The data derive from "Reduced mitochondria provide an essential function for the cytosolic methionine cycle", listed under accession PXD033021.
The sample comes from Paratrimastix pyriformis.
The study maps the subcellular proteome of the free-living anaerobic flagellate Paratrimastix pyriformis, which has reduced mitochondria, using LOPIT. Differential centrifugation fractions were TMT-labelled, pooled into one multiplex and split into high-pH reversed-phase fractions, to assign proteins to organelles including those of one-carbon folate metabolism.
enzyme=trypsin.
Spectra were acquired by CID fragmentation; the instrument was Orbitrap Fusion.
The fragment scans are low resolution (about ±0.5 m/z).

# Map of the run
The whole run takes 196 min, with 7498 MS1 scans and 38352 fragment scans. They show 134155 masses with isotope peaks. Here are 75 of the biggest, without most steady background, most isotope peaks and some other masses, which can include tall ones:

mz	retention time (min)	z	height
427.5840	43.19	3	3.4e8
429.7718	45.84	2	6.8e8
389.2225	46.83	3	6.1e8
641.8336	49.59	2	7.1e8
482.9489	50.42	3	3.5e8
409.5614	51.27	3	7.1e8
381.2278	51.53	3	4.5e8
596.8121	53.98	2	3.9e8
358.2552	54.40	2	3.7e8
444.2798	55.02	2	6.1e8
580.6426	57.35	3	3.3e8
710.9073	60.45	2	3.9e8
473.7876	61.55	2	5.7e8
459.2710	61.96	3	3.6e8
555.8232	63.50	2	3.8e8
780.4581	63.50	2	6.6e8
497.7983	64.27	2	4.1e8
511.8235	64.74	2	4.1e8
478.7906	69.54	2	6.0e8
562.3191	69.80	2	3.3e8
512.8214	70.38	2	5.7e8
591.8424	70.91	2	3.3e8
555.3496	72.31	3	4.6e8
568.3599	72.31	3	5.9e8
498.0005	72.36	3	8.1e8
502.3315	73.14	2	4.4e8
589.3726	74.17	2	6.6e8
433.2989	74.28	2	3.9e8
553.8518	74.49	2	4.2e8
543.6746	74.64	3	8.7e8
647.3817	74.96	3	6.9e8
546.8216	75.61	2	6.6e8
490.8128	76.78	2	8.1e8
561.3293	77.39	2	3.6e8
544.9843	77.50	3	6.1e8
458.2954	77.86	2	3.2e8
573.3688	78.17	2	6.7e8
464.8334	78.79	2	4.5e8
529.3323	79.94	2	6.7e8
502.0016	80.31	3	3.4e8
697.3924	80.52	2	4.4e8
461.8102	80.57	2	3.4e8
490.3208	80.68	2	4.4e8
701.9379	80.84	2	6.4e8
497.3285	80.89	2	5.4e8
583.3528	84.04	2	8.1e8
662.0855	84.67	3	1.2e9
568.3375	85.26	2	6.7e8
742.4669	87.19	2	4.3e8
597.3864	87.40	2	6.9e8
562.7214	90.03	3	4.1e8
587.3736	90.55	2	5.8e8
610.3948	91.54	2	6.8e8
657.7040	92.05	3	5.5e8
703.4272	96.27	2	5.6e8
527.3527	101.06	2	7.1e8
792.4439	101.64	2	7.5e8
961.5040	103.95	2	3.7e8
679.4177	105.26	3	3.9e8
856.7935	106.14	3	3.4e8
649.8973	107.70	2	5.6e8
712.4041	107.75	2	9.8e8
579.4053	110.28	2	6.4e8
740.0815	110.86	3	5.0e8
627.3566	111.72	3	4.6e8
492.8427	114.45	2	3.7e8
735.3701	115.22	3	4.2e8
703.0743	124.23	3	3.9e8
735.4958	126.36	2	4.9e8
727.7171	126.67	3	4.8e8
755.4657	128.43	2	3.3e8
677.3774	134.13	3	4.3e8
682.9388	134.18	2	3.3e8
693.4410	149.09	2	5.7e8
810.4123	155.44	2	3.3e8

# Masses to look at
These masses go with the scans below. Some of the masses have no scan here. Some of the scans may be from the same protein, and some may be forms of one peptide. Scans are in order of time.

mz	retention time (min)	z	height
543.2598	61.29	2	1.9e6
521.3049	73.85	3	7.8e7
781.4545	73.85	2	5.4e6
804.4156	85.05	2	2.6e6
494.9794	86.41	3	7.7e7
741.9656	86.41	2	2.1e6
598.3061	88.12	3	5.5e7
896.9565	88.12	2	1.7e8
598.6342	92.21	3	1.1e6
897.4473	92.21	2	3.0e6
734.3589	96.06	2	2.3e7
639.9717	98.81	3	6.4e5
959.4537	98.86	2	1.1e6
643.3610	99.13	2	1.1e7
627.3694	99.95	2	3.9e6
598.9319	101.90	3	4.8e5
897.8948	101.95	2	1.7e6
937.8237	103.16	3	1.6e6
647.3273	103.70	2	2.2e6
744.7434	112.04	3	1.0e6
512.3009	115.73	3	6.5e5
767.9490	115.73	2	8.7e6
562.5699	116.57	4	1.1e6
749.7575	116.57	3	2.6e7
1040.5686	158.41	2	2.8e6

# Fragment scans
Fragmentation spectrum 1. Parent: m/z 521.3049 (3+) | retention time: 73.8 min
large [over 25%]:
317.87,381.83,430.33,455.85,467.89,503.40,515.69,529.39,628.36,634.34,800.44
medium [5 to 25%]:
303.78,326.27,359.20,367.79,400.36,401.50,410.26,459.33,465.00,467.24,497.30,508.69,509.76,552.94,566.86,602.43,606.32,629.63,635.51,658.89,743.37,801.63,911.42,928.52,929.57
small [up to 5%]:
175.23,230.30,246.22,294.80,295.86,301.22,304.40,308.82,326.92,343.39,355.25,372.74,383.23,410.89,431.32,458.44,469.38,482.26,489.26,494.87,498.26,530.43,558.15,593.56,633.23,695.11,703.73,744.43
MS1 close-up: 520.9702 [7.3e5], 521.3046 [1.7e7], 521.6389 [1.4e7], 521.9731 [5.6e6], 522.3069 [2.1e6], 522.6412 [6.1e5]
Match: [TMT6plex]-LGPHQGDVVALAR
Match confidence: secure
Source protein: dihydropyrimidine dehydrogenase (NADP(+)) (PAPYR_2780, A0ABQ8UP25)
Peak assignments: y1 +R = 175.23, y2 +A = 246.22, y3 +L = 359.20, y4 +A = 430.33, y5 +V = 529.39, y6 +V = 628.36, y7 +D = 743.37, y8 +G = 800.44, y9 +Q = 928.52, y9++ = 465.00, b2 +[TMT6plex]-LG = 400.36, b3 +P = 497.30, b4 +H = 634.34, b4++ = 317.87, b5++ +Q = 381.83, b6++ +G = 410.26, b7++ +D = 467.89, b9++ +VV = 566.86, b10++ +A = 602.43, b11++ +L = 658.89, y9-H2O++ = 455.85, a3 = 469.38, b8-H2O++ or b8-NH3++ = 508.69, b2 13C = 401.50, y4 13C = 431.32, b3 13C = 498.26, y5 13C = 530.43, b4 13C = 635.51, y8 13C = 801.63, y9 13C = 929.57

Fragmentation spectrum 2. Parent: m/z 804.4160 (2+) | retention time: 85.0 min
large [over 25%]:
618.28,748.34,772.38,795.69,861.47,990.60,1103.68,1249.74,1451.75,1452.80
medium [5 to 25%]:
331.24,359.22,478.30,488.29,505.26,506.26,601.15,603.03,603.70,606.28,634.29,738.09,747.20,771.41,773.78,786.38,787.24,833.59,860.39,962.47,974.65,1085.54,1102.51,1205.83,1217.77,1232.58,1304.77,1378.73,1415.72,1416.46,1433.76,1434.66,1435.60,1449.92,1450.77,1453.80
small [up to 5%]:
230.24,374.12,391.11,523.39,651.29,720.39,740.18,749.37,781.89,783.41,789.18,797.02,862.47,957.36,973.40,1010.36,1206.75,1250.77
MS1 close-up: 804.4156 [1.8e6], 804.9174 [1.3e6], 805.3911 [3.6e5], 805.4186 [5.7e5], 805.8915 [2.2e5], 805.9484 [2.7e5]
Match: [TMT6plex]-EFQNIELNSER
Match confidence: secure
Source protein: dihydropyrimidine dehydrogenase (NADP(+)) (PAPYR_2780, A0ABQ8UP25)
Peak assignments: y3 +SER = 391.11, y4 +N = 505.26, y5 +L = 618.28, y6 +E = 747.20, y7 +I = 860.39, y8 +N = 974.65, y9 +Q = 1102.51, y10 +F = 1249.74, b1 +[TMT6plex]-E = 359.22, b2 +F = 506.26, b3 +Q = 634.29, b4 +N = 748.34, b5 +I = 861.47, b6 +E = 990.60, b7 +L = 1103.68, b8 +N = 1217.77, b9 +S = 1304.77, b10 +E = 1433.76, y8-NH3 = 957.36, y10-NH3 = 1232.58, b6-NH3 = 973.40, b10-H2O = 1415.72, a1 = 331.24, a2 = 478.30, a3 = 606.28, a4 = 720.39, a6 = 962.47, b2-H2O or y4-NH3 = 488.29, precursor-H2O++ = 795.69, b4 13C = 749.37, b5 13C = 862.47, y10 13C = 1250.77, b10 13C = 1434.66

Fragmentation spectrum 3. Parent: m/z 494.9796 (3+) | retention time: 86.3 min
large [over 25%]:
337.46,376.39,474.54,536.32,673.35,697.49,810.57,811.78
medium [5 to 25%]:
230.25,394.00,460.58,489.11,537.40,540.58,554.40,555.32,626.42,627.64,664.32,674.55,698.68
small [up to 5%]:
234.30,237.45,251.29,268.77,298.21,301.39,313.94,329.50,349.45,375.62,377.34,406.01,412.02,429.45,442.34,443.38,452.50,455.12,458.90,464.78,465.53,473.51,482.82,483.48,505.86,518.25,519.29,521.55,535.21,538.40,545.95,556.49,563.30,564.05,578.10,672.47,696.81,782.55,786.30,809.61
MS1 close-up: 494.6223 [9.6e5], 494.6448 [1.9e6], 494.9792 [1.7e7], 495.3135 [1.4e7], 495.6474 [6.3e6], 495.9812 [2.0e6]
Match: [TMT6plex]-VLIAAIHC[Carbamidomethyl]K[TMT6plex]
Match confidence: secure
Source protein: dihydropyrimidine dehydrogenase (NADP(+)) (PAPYR_2780, A0ABQ8UP25)
Peak assignments: y1 +K[TMT6plex] = 376.39, y2 +C[Carbamidomethyl] = 536.32, y3 +H = 673.35, y3++ = 337.46, y4++ +I = 394.00, y5++ +A = 429.45, y6++ +A = 464.78, y8++ +LI = 578.10, b2 +[TMT6plex]-VL = 442.34, b3 +I = 555.32, b4 +A = 626.42, b5 +A = 697.49, b5++ = 349.45, b6 +I = 810.57, b7++ +H = 474.54, b8++ +C[Carbamidomethyl] = 554.40, precursor-H2O+++ = 489.11, y1 13C = 377.34, b2 13C = 443.38, b3 13C = 556.49, y3 13C = 674.55, b5 13C = 698.68

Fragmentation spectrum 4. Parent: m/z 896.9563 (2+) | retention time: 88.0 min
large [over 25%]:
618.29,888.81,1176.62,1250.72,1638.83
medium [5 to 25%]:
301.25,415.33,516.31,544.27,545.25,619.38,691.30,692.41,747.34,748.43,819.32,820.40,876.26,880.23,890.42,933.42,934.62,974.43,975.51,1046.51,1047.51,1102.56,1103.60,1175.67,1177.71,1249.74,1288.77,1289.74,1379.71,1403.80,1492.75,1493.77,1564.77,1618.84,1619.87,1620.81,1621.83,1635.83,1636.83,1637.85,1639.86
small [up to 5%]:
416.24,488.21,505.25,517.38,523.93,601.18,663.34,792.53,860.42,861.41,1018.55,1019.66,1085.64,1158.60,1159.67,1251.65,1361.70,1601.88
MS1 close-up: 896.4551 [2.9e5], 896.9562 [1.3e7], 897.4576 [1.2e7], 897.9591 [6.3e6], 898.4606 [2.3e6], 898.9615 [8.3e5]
Compared with scan 2, the neutral mass is about 185.08 Da heavier. Recurring here: that scan's y4, y5, y6, y7, y8, y9 and y10. Moved by the same mass: that scan's b1 to 544.27 (b3 here), b2 to 691.30 (b4 here), b3 to 819.32 (b5 here), b4 to 933.42 (b6 here), b5 to 1046.51 (b7 here).
Match: [TMT6plex]-ANEFQNIELNSER
Match confidence: secure
Source protein: dihydropyrimidine dehydrogenase (NADP(+)) (PAPYR_2780, A0ABQ8UP25)
Peak assignments: y4 = 505.25, y5 +L = 618.29, y6 +E = 747.34, y7 +I = 860.42, y8 +N = 974.43, y9 +Q = 1102.56, y10 +F = 1249.74, y12 +NE = 1492.75, b1 +[TMT6plex]-A = 301.25, b2 +N = 415.33, b3 +E = 544.27, b4 +F = 691.30, b5 +Q = 819.32, b6 +N = 933.42, b7 +I = 1046.51, b8 +E = 1175.67, b9 +L = 1288.77, b12 +NSE = 1618.84, y4-NH3 = 488.21, y5-NH3 = 601.18, y9-NH3 = 1085.64, y11-NH3 = 1361.70, b8-NH3 = 1158.60, b12-NH3 = 1601.88, a3 = 516.31, a4 = 663.34, a7 = 1018.55, precursor-NH3++ = 888.81, b3 13C = 545.25, y5 13C = 619.38

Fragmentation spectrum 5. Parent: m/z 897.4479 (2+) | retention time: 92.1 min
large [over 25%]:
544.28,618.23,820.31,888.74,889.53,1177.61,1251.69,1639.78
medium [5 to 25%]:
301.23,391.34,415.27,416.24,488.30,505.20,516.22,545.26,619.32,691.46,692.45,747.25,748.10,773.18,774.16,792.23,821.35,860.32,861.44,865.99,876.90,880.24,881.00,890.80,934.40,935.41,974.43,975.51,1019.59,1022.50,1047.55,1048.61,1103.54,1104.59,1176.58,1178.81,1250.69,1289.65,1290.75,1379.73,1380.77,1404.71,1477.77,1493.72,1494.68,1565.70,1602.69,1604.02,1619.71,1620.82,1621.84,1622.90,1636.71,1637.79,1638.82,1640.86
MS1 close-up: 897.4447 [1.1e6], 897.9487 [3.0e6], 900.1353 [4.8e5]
Relative to scan 4, the neutral mass is about 0.98 Da heavier. Shared peaks include that scan's b2, b3, b4, y4, y5, y6, y7 and y8.
Match: [TMT6plex]-ANEFQ[Deamidated]NIELNSER
Match confidence: secure
Source protein: dihydropyrimidine dehydrogenase (NADP(+)) (PAPYR_2780, A0ABQ8UP25)
Peak assignments: y3 +SER = 391.34, y4 +N = 505.20, y5 +L = 618.23, y6 +E = 747.25, y7 +I = 860.32, y8 +N = 974.43, y9 +Q[Deamidated] = 1103.54, y10 +F = 1250.69, y11 +E = 1379.73, y12 +N = 1493.72, b1 +[TMT6plex]-A = 301.23, b2 +N = 415.27, b3 +E = 544.28, b4 +F = 691.46, b5 +Q[Deamidated] = 820.31, b6 +N = 934.40, b7 +I = 1047.55, b8 +E = 1176.58, b9 +L = 1289.65, b12 +NSE = 1619.71, b12-NH3 = 1602.69, a3 = 516.22, a5 = 792.23, a7 = 1019.59, precursor-H2O++ = 888.74, b3 13C = 545.26, y5 13C = 619.32, b4 13C = 692.45

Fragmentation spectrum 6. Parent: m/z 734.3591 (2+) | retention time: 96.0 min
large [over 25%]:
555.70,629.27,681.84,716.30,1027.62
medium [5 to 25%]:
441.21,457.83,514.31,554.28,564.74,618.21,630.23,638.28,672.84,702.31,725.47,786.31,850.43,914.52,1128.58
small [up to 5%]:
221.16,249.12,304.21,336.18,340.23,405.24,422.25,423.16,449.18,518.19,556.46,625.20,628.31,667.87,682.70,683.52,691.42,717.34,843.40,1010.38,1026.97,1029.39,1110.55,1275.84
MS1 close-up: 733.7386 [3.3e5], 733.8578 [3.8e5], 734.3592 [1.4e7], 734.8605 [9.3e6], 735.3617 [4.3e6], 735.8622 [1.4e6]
Match: [TMT6plex]-NNC[Carbamidomethyl]PAGAITFSS
Match confidence: secure
Source protein: 4Fe4S ferredoxin (PAPYR_13543, A0ABQ8UHF8)
Peak assignments: y3 +FSS = 340.23, y5 +IT = 554.28, y9 = 850.43, b3 +[TMT6plex]-NNC[Carbamidomethyl] = 618.21, b5 +PA = 786.31, b6 +G = 843.40, b7 +A = 914.52, b8 +I = 1027.62, b9 +T = 1128.58, y4-H2O = 423.16, b9-H2O = 1110.55, y4 or b2-NH3 = 441.21, precursor-H2O++ = 725.47

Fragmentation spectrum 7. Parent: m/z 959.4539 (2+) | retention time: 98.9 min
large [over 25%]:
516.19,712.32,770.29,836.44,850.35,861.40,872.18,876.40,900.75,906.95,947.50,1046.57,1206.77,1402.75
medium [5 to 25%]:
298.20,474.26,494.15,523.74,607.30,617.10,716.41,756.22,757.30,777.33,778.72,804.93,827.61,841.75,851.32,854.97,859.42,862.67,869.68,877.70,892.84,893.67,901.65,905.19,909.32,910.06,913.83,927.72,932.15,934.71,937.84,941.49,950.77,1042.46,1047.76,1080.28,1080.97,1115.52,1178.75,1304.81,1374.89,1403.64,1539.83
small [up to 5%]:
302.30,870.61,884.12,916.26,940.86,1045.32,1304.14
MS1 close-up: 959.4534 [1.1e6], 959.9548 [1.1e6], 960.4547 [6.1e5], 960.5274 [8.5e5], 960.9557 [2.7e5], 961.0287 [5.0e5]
Match: [TMT6plex]-GC[Carbamidomethyl]GLC[Carbamidomethyl]VAVC[Carbamidomethyl]PVHC[Carbamidomethyl]IS
Match confidence: secure
Source protein: dihydropyrimidine dehydrogenase (NADP(+)) (PAPYR_2780, A0ABQ8UP25)
Peak assignments: y4 = 516.19, y6 +PV = 712.32, y7 +C[Carbamidomethyl] = 872.18, y9 +AV = 1042.46, b5 = 777.33, b6 +V = 876.40, b7 +A = 947.50, b8 +V = 1046.57, b11 +C[Carbamidomethyl]PV = 1402.75, b12 +H = 1539.83, b12++ = 770.29, b13++ +C[Carbamidomethyl] = 850.35, b14++ +I = 906.95, b6-NH3 = 859.42, b8 13C = 1047.76, b11 13C = 1403.64

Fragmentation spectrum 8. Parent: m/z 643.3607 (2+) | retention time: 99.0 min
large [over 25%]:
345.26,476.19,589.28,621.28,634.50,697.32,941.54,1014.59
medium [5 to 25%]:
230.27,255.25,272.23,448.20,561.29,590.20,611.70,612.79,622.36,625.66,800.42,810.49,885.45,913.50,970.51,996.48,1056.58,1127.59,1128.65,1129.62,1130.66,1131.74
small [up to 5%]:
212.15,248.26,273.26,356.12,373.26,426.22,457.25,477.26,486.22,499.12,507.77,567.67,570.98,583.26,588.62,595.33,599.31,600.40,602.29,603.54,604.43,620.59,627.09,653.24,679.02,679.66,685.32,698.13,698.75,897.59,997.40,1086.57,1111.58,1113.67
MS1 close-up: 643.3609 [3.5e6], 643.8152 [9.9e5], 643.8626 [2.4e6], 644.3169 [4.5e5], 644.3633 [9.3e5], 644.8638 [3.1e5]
Match: [TMT6plex]-DMLPNLTPR
Match confidence: secure
Source protein: dihydropyrimidine dehydrogenase (NADP(+)) (PAPYR_2780, A0ABQ8UP25)
Peak assignments: y2 +PR = 272.23, y3 +T = 373.26, y4 +L = 486.22, y5 +N = 600.40, y6 +P = 697.32, y7 +L = 810.49, y8 +M = 941.54, b1 +[TMT6plex]-D = 345.26, b2 +M = 476.19, b3 +L = 589.28, b5 +PN = 800.42, b6 +L = 913.50, b7 +T = 1014.59, b8 +P = 1111.58, y5-NH3 = 583.26, b7-H2O = 996.48, a2 = 448.20, a3 = 561.29, precursor-H2O++ = 634.50, b2 13C = 477.26, b3 13C = 590.20, y6 13C = 698.13, b7-H2O 13C = 997.40

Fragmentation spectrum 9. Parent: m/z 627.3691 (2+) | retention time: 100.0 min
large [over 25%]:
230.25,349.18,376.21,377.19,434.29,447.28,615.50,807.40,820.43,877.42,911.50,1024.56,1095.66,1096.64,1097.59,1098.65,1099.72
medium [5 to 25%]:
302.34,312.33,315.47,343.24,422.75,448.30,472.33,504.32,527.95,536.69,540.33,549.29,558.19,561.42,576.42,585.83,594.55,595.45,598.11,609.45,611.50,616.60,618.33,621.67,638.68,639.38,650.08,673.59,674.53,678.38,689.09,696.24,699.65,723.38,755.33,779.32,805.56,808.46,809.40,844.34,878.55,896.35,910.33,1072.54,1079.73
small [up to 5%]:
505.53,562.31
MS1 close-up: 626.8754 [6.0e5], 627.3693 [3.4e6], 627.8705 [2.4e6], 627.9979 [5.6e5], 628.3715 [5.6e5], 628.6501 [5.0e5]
Match: [TMT6plex]-FGPFEAK[TMT6plex]
Match confidence: secure
Source protein: dihydropyrimidine dehydrogenase (NADP(+)) (PAPYR_2780, A0ABQ8UP25)
Peak assignments: y1 +K[TMT6plex] = 376.21, y2 +A = 447.28, y3 +E = 576.42, y4 +F = 723.38, y5 +P = 820.43, y6 +G = 877.42, b1 +[TMT6plex]-F = 377.19, b2 +G = 434.29, b4 +PF = 678.38, b5 +E = 807.40, a1 = 349.18, precursor-H2O++ = 618.33, y2 13C = 448.30, b5 13C = 808.46, y6 13C = 878.55

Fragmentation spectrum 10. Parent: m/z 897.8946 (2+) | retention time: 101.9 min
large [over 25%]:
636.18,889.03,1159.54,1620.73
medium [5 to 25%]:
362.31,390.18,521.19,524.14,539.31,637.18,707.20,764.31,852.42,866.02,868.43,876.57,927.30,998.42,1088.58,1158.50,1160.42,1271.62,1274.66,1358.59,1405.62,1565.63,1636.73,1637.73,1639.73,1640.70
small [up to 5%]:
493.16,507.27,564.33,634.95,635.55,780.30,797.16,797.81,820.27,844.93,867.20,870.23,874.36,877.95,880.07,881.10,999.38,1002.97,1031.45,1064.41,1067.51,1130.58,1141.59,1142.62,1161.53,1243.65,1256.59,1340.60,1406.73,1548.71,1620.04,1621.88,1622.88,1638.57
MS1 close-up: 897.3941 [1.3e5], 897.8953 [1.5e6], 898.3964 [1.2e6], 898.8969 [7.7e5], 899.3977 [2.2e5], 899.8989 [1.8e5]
Match: [TMT6plex]-C[Carbamidomethyl]MDAGYAC[Carbamidomethyl]ISFDR
Match confidence: secure
Source protein: dihydropyrimidine dehydrogenase (NADP(+)) (PAPYR_2780, A0ABQ8UP25)
Peak assignments: y4 = 524.14, y7 +AC[Carbamidomethyl]I = 868.43, y8 +Y = 1031.45, y9 +G = 1088.58, y10 +A = 1159.54, y11 +D = 1274.66, y12 +M = 1405.62, b1 +[TMT6plex]-C[Carbamidomethyl] = 390.18, b2 +M = 521.19, b3 +D = 636.18, b4 +A = 707.20, b5 +G = 764.31, b6 +Y = 927.30, b7 +A = 998.42, b8 +C[Carbamidomethyl] = 1158.50, b9 +I = 1271.62, b10 +S = 1358.59, b12 +FD = 1620.73, y6-NH3 = 780.30, y10-H2O = 1141.59, y11-H2O = 1256.59, b10-H2O = 1340.60, a1 = 362.31, a9 = 1243.65, precursor-H2O++ = 889.03, b3 13C = 637.18, b7 13C = 999.38, y10 13C = 1160.42, y12 13C = 1406.73, b12 13C = 1621.88

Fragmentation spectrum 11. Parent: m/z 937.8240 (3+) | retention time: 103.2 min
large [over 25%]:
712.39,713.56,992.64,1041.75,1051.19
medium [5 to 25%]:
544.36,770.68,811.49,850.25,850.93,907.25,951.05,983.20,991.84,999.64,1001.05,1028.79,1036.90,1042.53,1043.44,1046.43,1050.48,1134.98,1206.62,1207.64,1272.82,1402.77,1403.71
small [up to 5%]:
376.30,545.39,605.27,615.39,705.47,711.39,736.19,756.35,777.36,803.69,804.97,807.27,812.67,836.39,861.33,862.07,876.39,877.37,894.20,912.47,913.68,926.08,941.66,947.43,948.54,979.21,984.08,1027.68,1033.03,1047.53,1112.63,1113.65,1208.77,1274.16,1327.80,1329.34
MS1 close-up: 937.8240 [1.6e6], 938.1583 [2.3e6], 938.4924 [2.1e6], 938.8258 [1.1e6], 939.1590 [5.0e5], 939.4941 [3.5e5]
Compared with scan 7, the neutral mass is about 893.56 Da heavier. Shared peaks include that scan's b5, b6, b7, b8, b11, b12++, b13++ and b14++.
Match: [TMT6plex]-GC[Carbamidomethyl]GLC[Carbamidomethyl]VAVC[Carbamidomethyl]PVHC[Carbamidomethyl]ISTVPAPAK[TMT6plex]
Match confidence: secure
Source protein: dihydropyrimidine dehydrogenase (NADP(+)) (PAPYR_2780, A0ABQ8UP25)
Peak assignments: y1 +K[TMT6plex] = 376.30, y3 +PA = 544.36, y4 +A = 615.39, y5 +P = 712.39, y6 +V = 811.49, y7 +T = 912.47, y8 +S = 999.64, y9 +I = 1112.63, y10 +C[Carbamidomethyl] = 1272.82, y11++ +H = 705.47, y13++ +PV = 803.69, b5 = 777.36, b6 +V = 876.39, b7 +A = 947.43, b8 +V = 1046.43, b9 +C[Carbamidomethyl] = 1206.62, b11 +PV = 1402.77, b12++ +H = 770.68, b13++ +C[Carbamidomethyl] = 850.25, b14++ +I = 907.25, b16++ +ST = 1001.05, b17++ +V = 1050.48, b19++ +PA = 1134.98, b16-H2O++ = 991.84, b17-H2O++ = 1041.75, y3 13C = 545.39, y5 13C = 713.56, y6 13C = 812.67, b6 13C = 877.37, b7 13C = 948.54, b8 13C = 1047.53, b9 13C = 1207.64, b11 13C = 1403.71

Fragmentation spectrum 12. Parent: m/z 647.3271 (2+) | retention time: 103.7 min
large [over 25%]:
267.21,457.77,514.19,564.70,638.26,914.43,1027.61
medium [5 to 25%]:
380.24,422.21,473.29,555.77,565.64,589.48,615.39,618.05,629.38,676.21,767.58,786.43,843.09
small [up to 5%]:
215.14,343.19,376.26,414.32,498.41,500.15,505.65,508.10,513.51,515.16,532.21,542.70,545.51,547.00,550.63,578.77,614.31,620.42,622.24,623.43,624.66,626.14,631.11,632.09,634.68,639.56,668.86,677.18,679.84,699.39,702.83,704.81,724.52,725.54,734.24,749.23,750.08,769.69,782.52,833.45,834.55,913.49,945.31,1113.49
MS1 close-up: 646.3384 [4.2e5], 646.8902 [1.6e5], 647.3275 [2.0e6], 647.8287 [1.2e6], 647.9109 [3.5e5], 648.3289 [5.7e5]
Compared with scan 6, the neutral mass is about 174.06 Da lighter. Shared peaks include scan 6's b3, b5, b7 and b8. Shifted by that mass: that scan's y5 to 380.24 (y3 here).
Match: [TMT6plex]-NNC[Carbamidomethyl]PAGAITF
Match confidence: secure
Source protein: 4Fe4S ferredoxin (PAPYR_13543, A0ABQ8UHF8)
Peak assignments: y2 +TF = 267.21, y3 +I = 380.24, b3 +[TMT6plex]-NNC[Carbamidomethyl] = 618.05, b5 +PA = 786.43, b7 +GA = 914.43, b8 +I = 1027.61, precursor-H2O++ = 638.26

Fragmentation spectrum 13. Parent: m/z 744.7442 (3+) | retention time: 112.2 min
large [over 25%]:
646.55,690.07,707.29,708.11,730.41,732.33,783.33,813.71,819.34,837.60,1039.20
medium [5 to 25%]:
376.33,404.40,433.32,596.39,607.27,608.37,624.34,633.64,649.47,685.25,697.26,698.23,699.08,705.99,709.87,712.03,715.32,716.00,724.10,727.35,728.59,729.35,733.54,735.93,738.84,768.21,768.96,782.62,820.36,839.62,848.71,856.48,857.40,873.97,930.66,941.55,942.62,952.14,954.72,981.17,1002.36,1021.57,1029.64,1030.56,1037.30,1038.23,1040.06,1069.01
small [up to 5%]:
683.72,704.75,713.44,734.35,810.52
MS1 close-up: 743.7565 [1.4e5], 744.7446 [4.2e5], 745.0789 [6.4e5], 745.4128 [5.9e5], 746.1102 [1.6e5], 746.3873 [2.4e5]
Compared with scan 8, this peptide measures about 946.50 Da heavier. Recurring here: scan 8's y6, y7 and y8.
Match: [TMT6plex]-TFQ[Deamidated]PDK[TMT6plex]DMLPNLTPR
Match confidence: probable
Source protein: dihydropyrimidine dehydrogenase (NADP(+)) (PAPYR_2780, A0ABQ8UP25)
Peak assignments: y6 = 697.26, y7 +L = 810.52, y8 +M = 941.55, y10++ +K[TMT6plex]D = 707.29, y12++ +PD = 813.71, b3 +[TMT6plex]-TFQ[Deamidated] = 607.27, b5 +PD = 819.34, b7++ +K[TMT6plex]D = 646.55, b8++ +M = 712.03, b11++ +LPN = 873.97, b12++ +L = 930.66, b13++ +T = 981.17, b14++ +P = 1029.64, y14-H2O++ = 942.62, b3 13C = 608.37, b5 13C = 820.36

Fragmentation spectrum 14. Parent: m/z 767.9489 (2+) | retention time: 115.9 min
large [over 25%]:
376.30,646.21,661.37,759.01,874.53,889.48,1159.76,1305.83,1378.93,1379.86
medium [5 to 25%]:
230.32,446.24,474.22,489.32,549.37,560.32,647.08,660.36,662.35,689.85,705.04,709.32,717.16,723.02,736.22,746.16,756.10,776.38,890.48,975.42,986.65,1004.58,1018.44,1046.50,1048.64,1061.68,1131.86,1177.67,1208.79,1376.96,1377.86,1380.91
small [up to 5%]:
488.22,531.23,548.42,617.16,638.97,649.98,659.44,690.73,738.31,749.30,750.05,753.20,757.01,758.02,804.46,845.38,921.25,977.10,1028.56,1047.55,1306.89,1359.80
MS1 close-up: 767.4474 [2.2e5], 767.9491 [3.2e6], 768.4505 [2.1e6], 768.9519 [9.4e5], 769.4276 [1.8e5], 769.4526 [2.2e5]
Match: [TMT6plex]-PFGDLDTAIK[TMT6plex]
Match confidence: secure
Source protein: dihydropyrimidine dehydrogenase (NADP(+)) (PAPYR_2780, A0ABQ8UP25)
Peak assignments: y1 +K[TMT6plex] = 376.30, y2 +I = 489.32, y3 +A = 560.32, y4 +T = 661.37, y5 +D = 776.38, y6 +L = 889.48, y7 +D = 1004.58, y8 +G = 1061.68, y9 +F = 1208.79, b2 +[TMT6plex]-PF = 474.22, b3 +G = 531.23, b4 +D = 646.21, b6 +LD = 874.53, b7 +T = 975.42, b8 +A = 1046.50, b9 +I = 1159.76, y7-H2O = 986.65, b8-H2O = 1028.56, a2 = 446.24, a8 = 1018.44, precursor-H2O++ = 759.01, b4 13C = 647.08, y4 13C = 662.35, y6 13C = 890.48, b8 13C = 1047.55

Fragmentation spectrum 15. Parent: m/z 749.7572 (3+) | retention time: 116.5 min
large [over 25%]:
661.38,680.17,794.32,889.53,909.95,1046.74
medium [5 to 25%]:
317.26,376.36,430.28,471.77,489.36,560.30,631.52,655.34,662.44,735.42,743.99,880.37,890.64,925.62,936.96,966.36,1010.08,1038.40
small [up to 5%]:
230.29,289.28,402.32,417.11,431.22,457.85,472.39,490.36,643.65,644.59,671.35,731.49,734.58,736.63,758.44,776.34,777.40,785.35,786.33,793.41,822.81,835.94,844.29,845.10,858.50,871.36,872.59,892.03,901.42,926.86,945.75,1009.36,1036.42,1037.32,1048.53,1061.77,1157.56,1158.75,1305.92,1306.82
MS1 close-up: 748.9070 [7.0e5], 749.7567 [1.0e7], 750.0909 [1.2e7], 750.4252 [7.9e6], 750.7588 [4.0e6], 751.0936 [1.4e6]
Relative to scan 14, this peptide measures about 712.37 Da heavier. The peaks in common include that scan's y1, y2, y3, y4, y5 and y6.
Match: [TMT6plex]-SLPQMRPFGDLDTAIK[TMT6plex]
Match confidence: secure
Source protein: dihydropyrimidine dehydrogenase (NADP(+)) (PAPYR_2780, A0ABQ8UP25)
Peak assignments: y1 +K[TMT6plex] = 376.36, y2 +I = 489.36, y3 +A = 560.30, y4 +T = 661.38, y5 +D = 776.34, y6 +L = 889.53, y14++ = 909.95, b1 +[TMT6plex]-S = 317.26, b2 +L = 430.28, b4 +PQ = 655.34, b5 +M = 786.33, b6++ +R = 471.77, b10++ = 680.17, b12++ +LD = 794.32, b14++ +TA = 880.37, b15++ +I = 936.96, a2 = 402.32, b2 13C = 431.22, y2 13C = 490.36, y4 13C = 662.44, y6 13C = 890.64

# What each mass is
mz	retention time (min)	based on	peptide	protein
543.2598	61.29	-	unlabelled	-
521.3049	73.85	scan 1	[TMT6plex]-LGPHQGDVVALAR	dihydropyrimidine dehydrogenase (NADP(+)) (A0ABQ8UP25)
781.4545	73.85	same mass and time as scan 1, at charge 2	[TMT6plex]-LGPHQGDVVALAR	dihydropyrimidine dehydrogenase (NADP(+)) (A0ABQ8UP25)
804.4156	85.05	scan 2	[TMT6plex]-EFQNIELNSER	dihydropyrimidine dehydrogenase (NADP(+)) (A0ABQ8UP25)
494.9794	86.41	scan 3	[TMT6plex]-VLIAAIHC[Carbamidomethyl]K[TMT6plex]	dihydropyrimidine dehydrogenase (NADP(+)) (A0ABQ8UP25)
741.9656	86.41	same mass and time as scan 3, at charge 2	[TMT6plex]-VLIAAIHC[Carbamidomethyl]K[TMT6plex]	dihydropyrimidine dehydrogenase (NADP(+)) (A0ABQ8UP25)
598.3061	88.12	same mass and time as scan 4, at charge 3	[TMT6plex]-ANEFQNIELNSER	dihydropyrimidine dehydrogenase (NADP(+)) (A0ABQ8UP25)
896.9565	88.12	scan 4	[TMT6plex]-ANEFQNIELNSER	dihydropyrimidine dehydrogenase (NADP(+)) (A0ABQ8UP25)
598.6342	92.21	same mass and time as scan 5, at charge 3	[TMT6plex]-ANEFQ[Deamidated]NIELNSER	dihydropyrimidine dehydrogenase (NADP(+)) (A0ABQ8UP25)
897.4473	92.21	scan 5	[TMT6plex]-ANEFQ[Deamidated]NIELNSER	dihydropyrimidine dehydrogenase (NADP(+)) (A0ABQ8UP25)
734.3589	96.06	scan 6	[TMT6plex]-NNC[Carbamidomethyl]PAGAITFSS	4Fe4S ferredoxin (A0ABQ8UHF8)
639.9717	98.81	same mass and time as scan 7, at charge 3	[TMT6plex]-GC[Carbamidomethyl]GLC[Carbamidomethyl]VAVC[Carbamidomethyl]PVHC[Carbamidomethyl]IS	dihydropyrimidine dehydrogenase (NADP(+)) (A0ABQ8UP25)
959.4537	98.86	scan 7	[TMT6plex]-GC[Carbamidomethyl]GLC[Carbamidomethyl]VAVC[Carbamidomethyl]PVHC[Carbamidomethyl]IS	dihydropyrimidine dehydrogenase (NADP(+)) (A0ABQ8UP25)
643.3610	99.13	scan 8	[TMT6plex]-DMLPNLTPR	dihydropyrimidine dehydrogenase (NADP(+)) (A0ABQ8UP25)
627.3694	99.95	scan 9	[TMT6plex]-FGPFEAK[TMT6plex]	dihydropyrimidine dehydrogenase (NADP(+)) (A0ABQ8UP25)
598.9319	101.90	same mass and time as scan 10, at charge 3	[TMT6plex]-C[Carbamidomethyl]MDAGYAC[Carbamidomethyl]ISFDR	dihydropyrimidine dehydrogenase (NADP(+)) (A0ABQ8UP25)
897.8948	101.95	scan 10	[TMT6plex]-C[Carbamidomethyl]MDAGYAC[Carbamidomethyl]ISFDR	dihydropyrimidine dehydrogenase (NADP(+)) (A0ABQ8UP25)
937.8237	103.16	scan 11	[TMT6plex]-GC[Carbamidomethyl]GLC[Carbamidomethyl]VAVC[Carbamidomethyl]PVHC[Carbamidomethyl]ISTVPAPAK[TMT6plex]	dihydropyrimidine dehydrogenase (NADP(+)) (A0ABQ8UP25)
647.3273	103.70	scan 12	[TMT6plex]-NNC[Carbamidomethyl]PAGAITF	4Fe4S ferredoxin (A0ABQ8UHF8)
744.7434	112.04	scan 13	[TMT6plex]-TFQ[Deamidated]PDK[TMT6plex]DMLPNLTPR	dihydropyrimidine dehydrogenase (NADP(+)) (A0ABQ8UP25)
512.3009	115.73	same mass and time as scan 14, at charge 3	[TMT6plex]-PFGDLDTAIK[TMT6plex]	dihydropyrimidine dehydrogenase (NADP(+)) (A0ABQ8UP25)
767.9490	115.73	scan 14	[TMT6plex]-PFGDLDTAIK[TMT6plex]	dihydropyrimidine dehydrogenase (NADP(+)) (A0ABQ8UP25)
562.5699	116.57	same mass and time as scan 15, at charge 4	[TMT6plex]-SLPQMRPFGDLDTAIK[TMT6plex]	dihydropyrimidine dehydrogenase (NADP(+)) (A0ABQ8UP25)
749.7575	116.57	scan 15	[TMT6plex]-SLPQMRPFGDLDTAIK[TMT6plex]	dihydropyrimidine dehydrogenase (NADP(+)) (A0ABQ8UP25)
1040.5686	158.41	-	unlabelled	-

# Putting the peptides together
- Scans 1, 2, 3, 4, 5, 7, 8, 9, 10, 11, 13, 14 and 15: 12 peptides of dihydropyrimidine dehydrogenase (NADP(+)) (PAPYR_2780, A0ABQ8UP25). These scans cover residues 567-581, 588-600, 620-628, 728-740, 882-888, 968-983, 1003-1015 and 1028-1049 of its 1051 residues.
- Scans 6 and 12: 2 peptides of 4Fe4S ferredoxin (PAPYR_13543, A0ABQ8UHF8). These scans cover residues 52-63 of its 63 residues.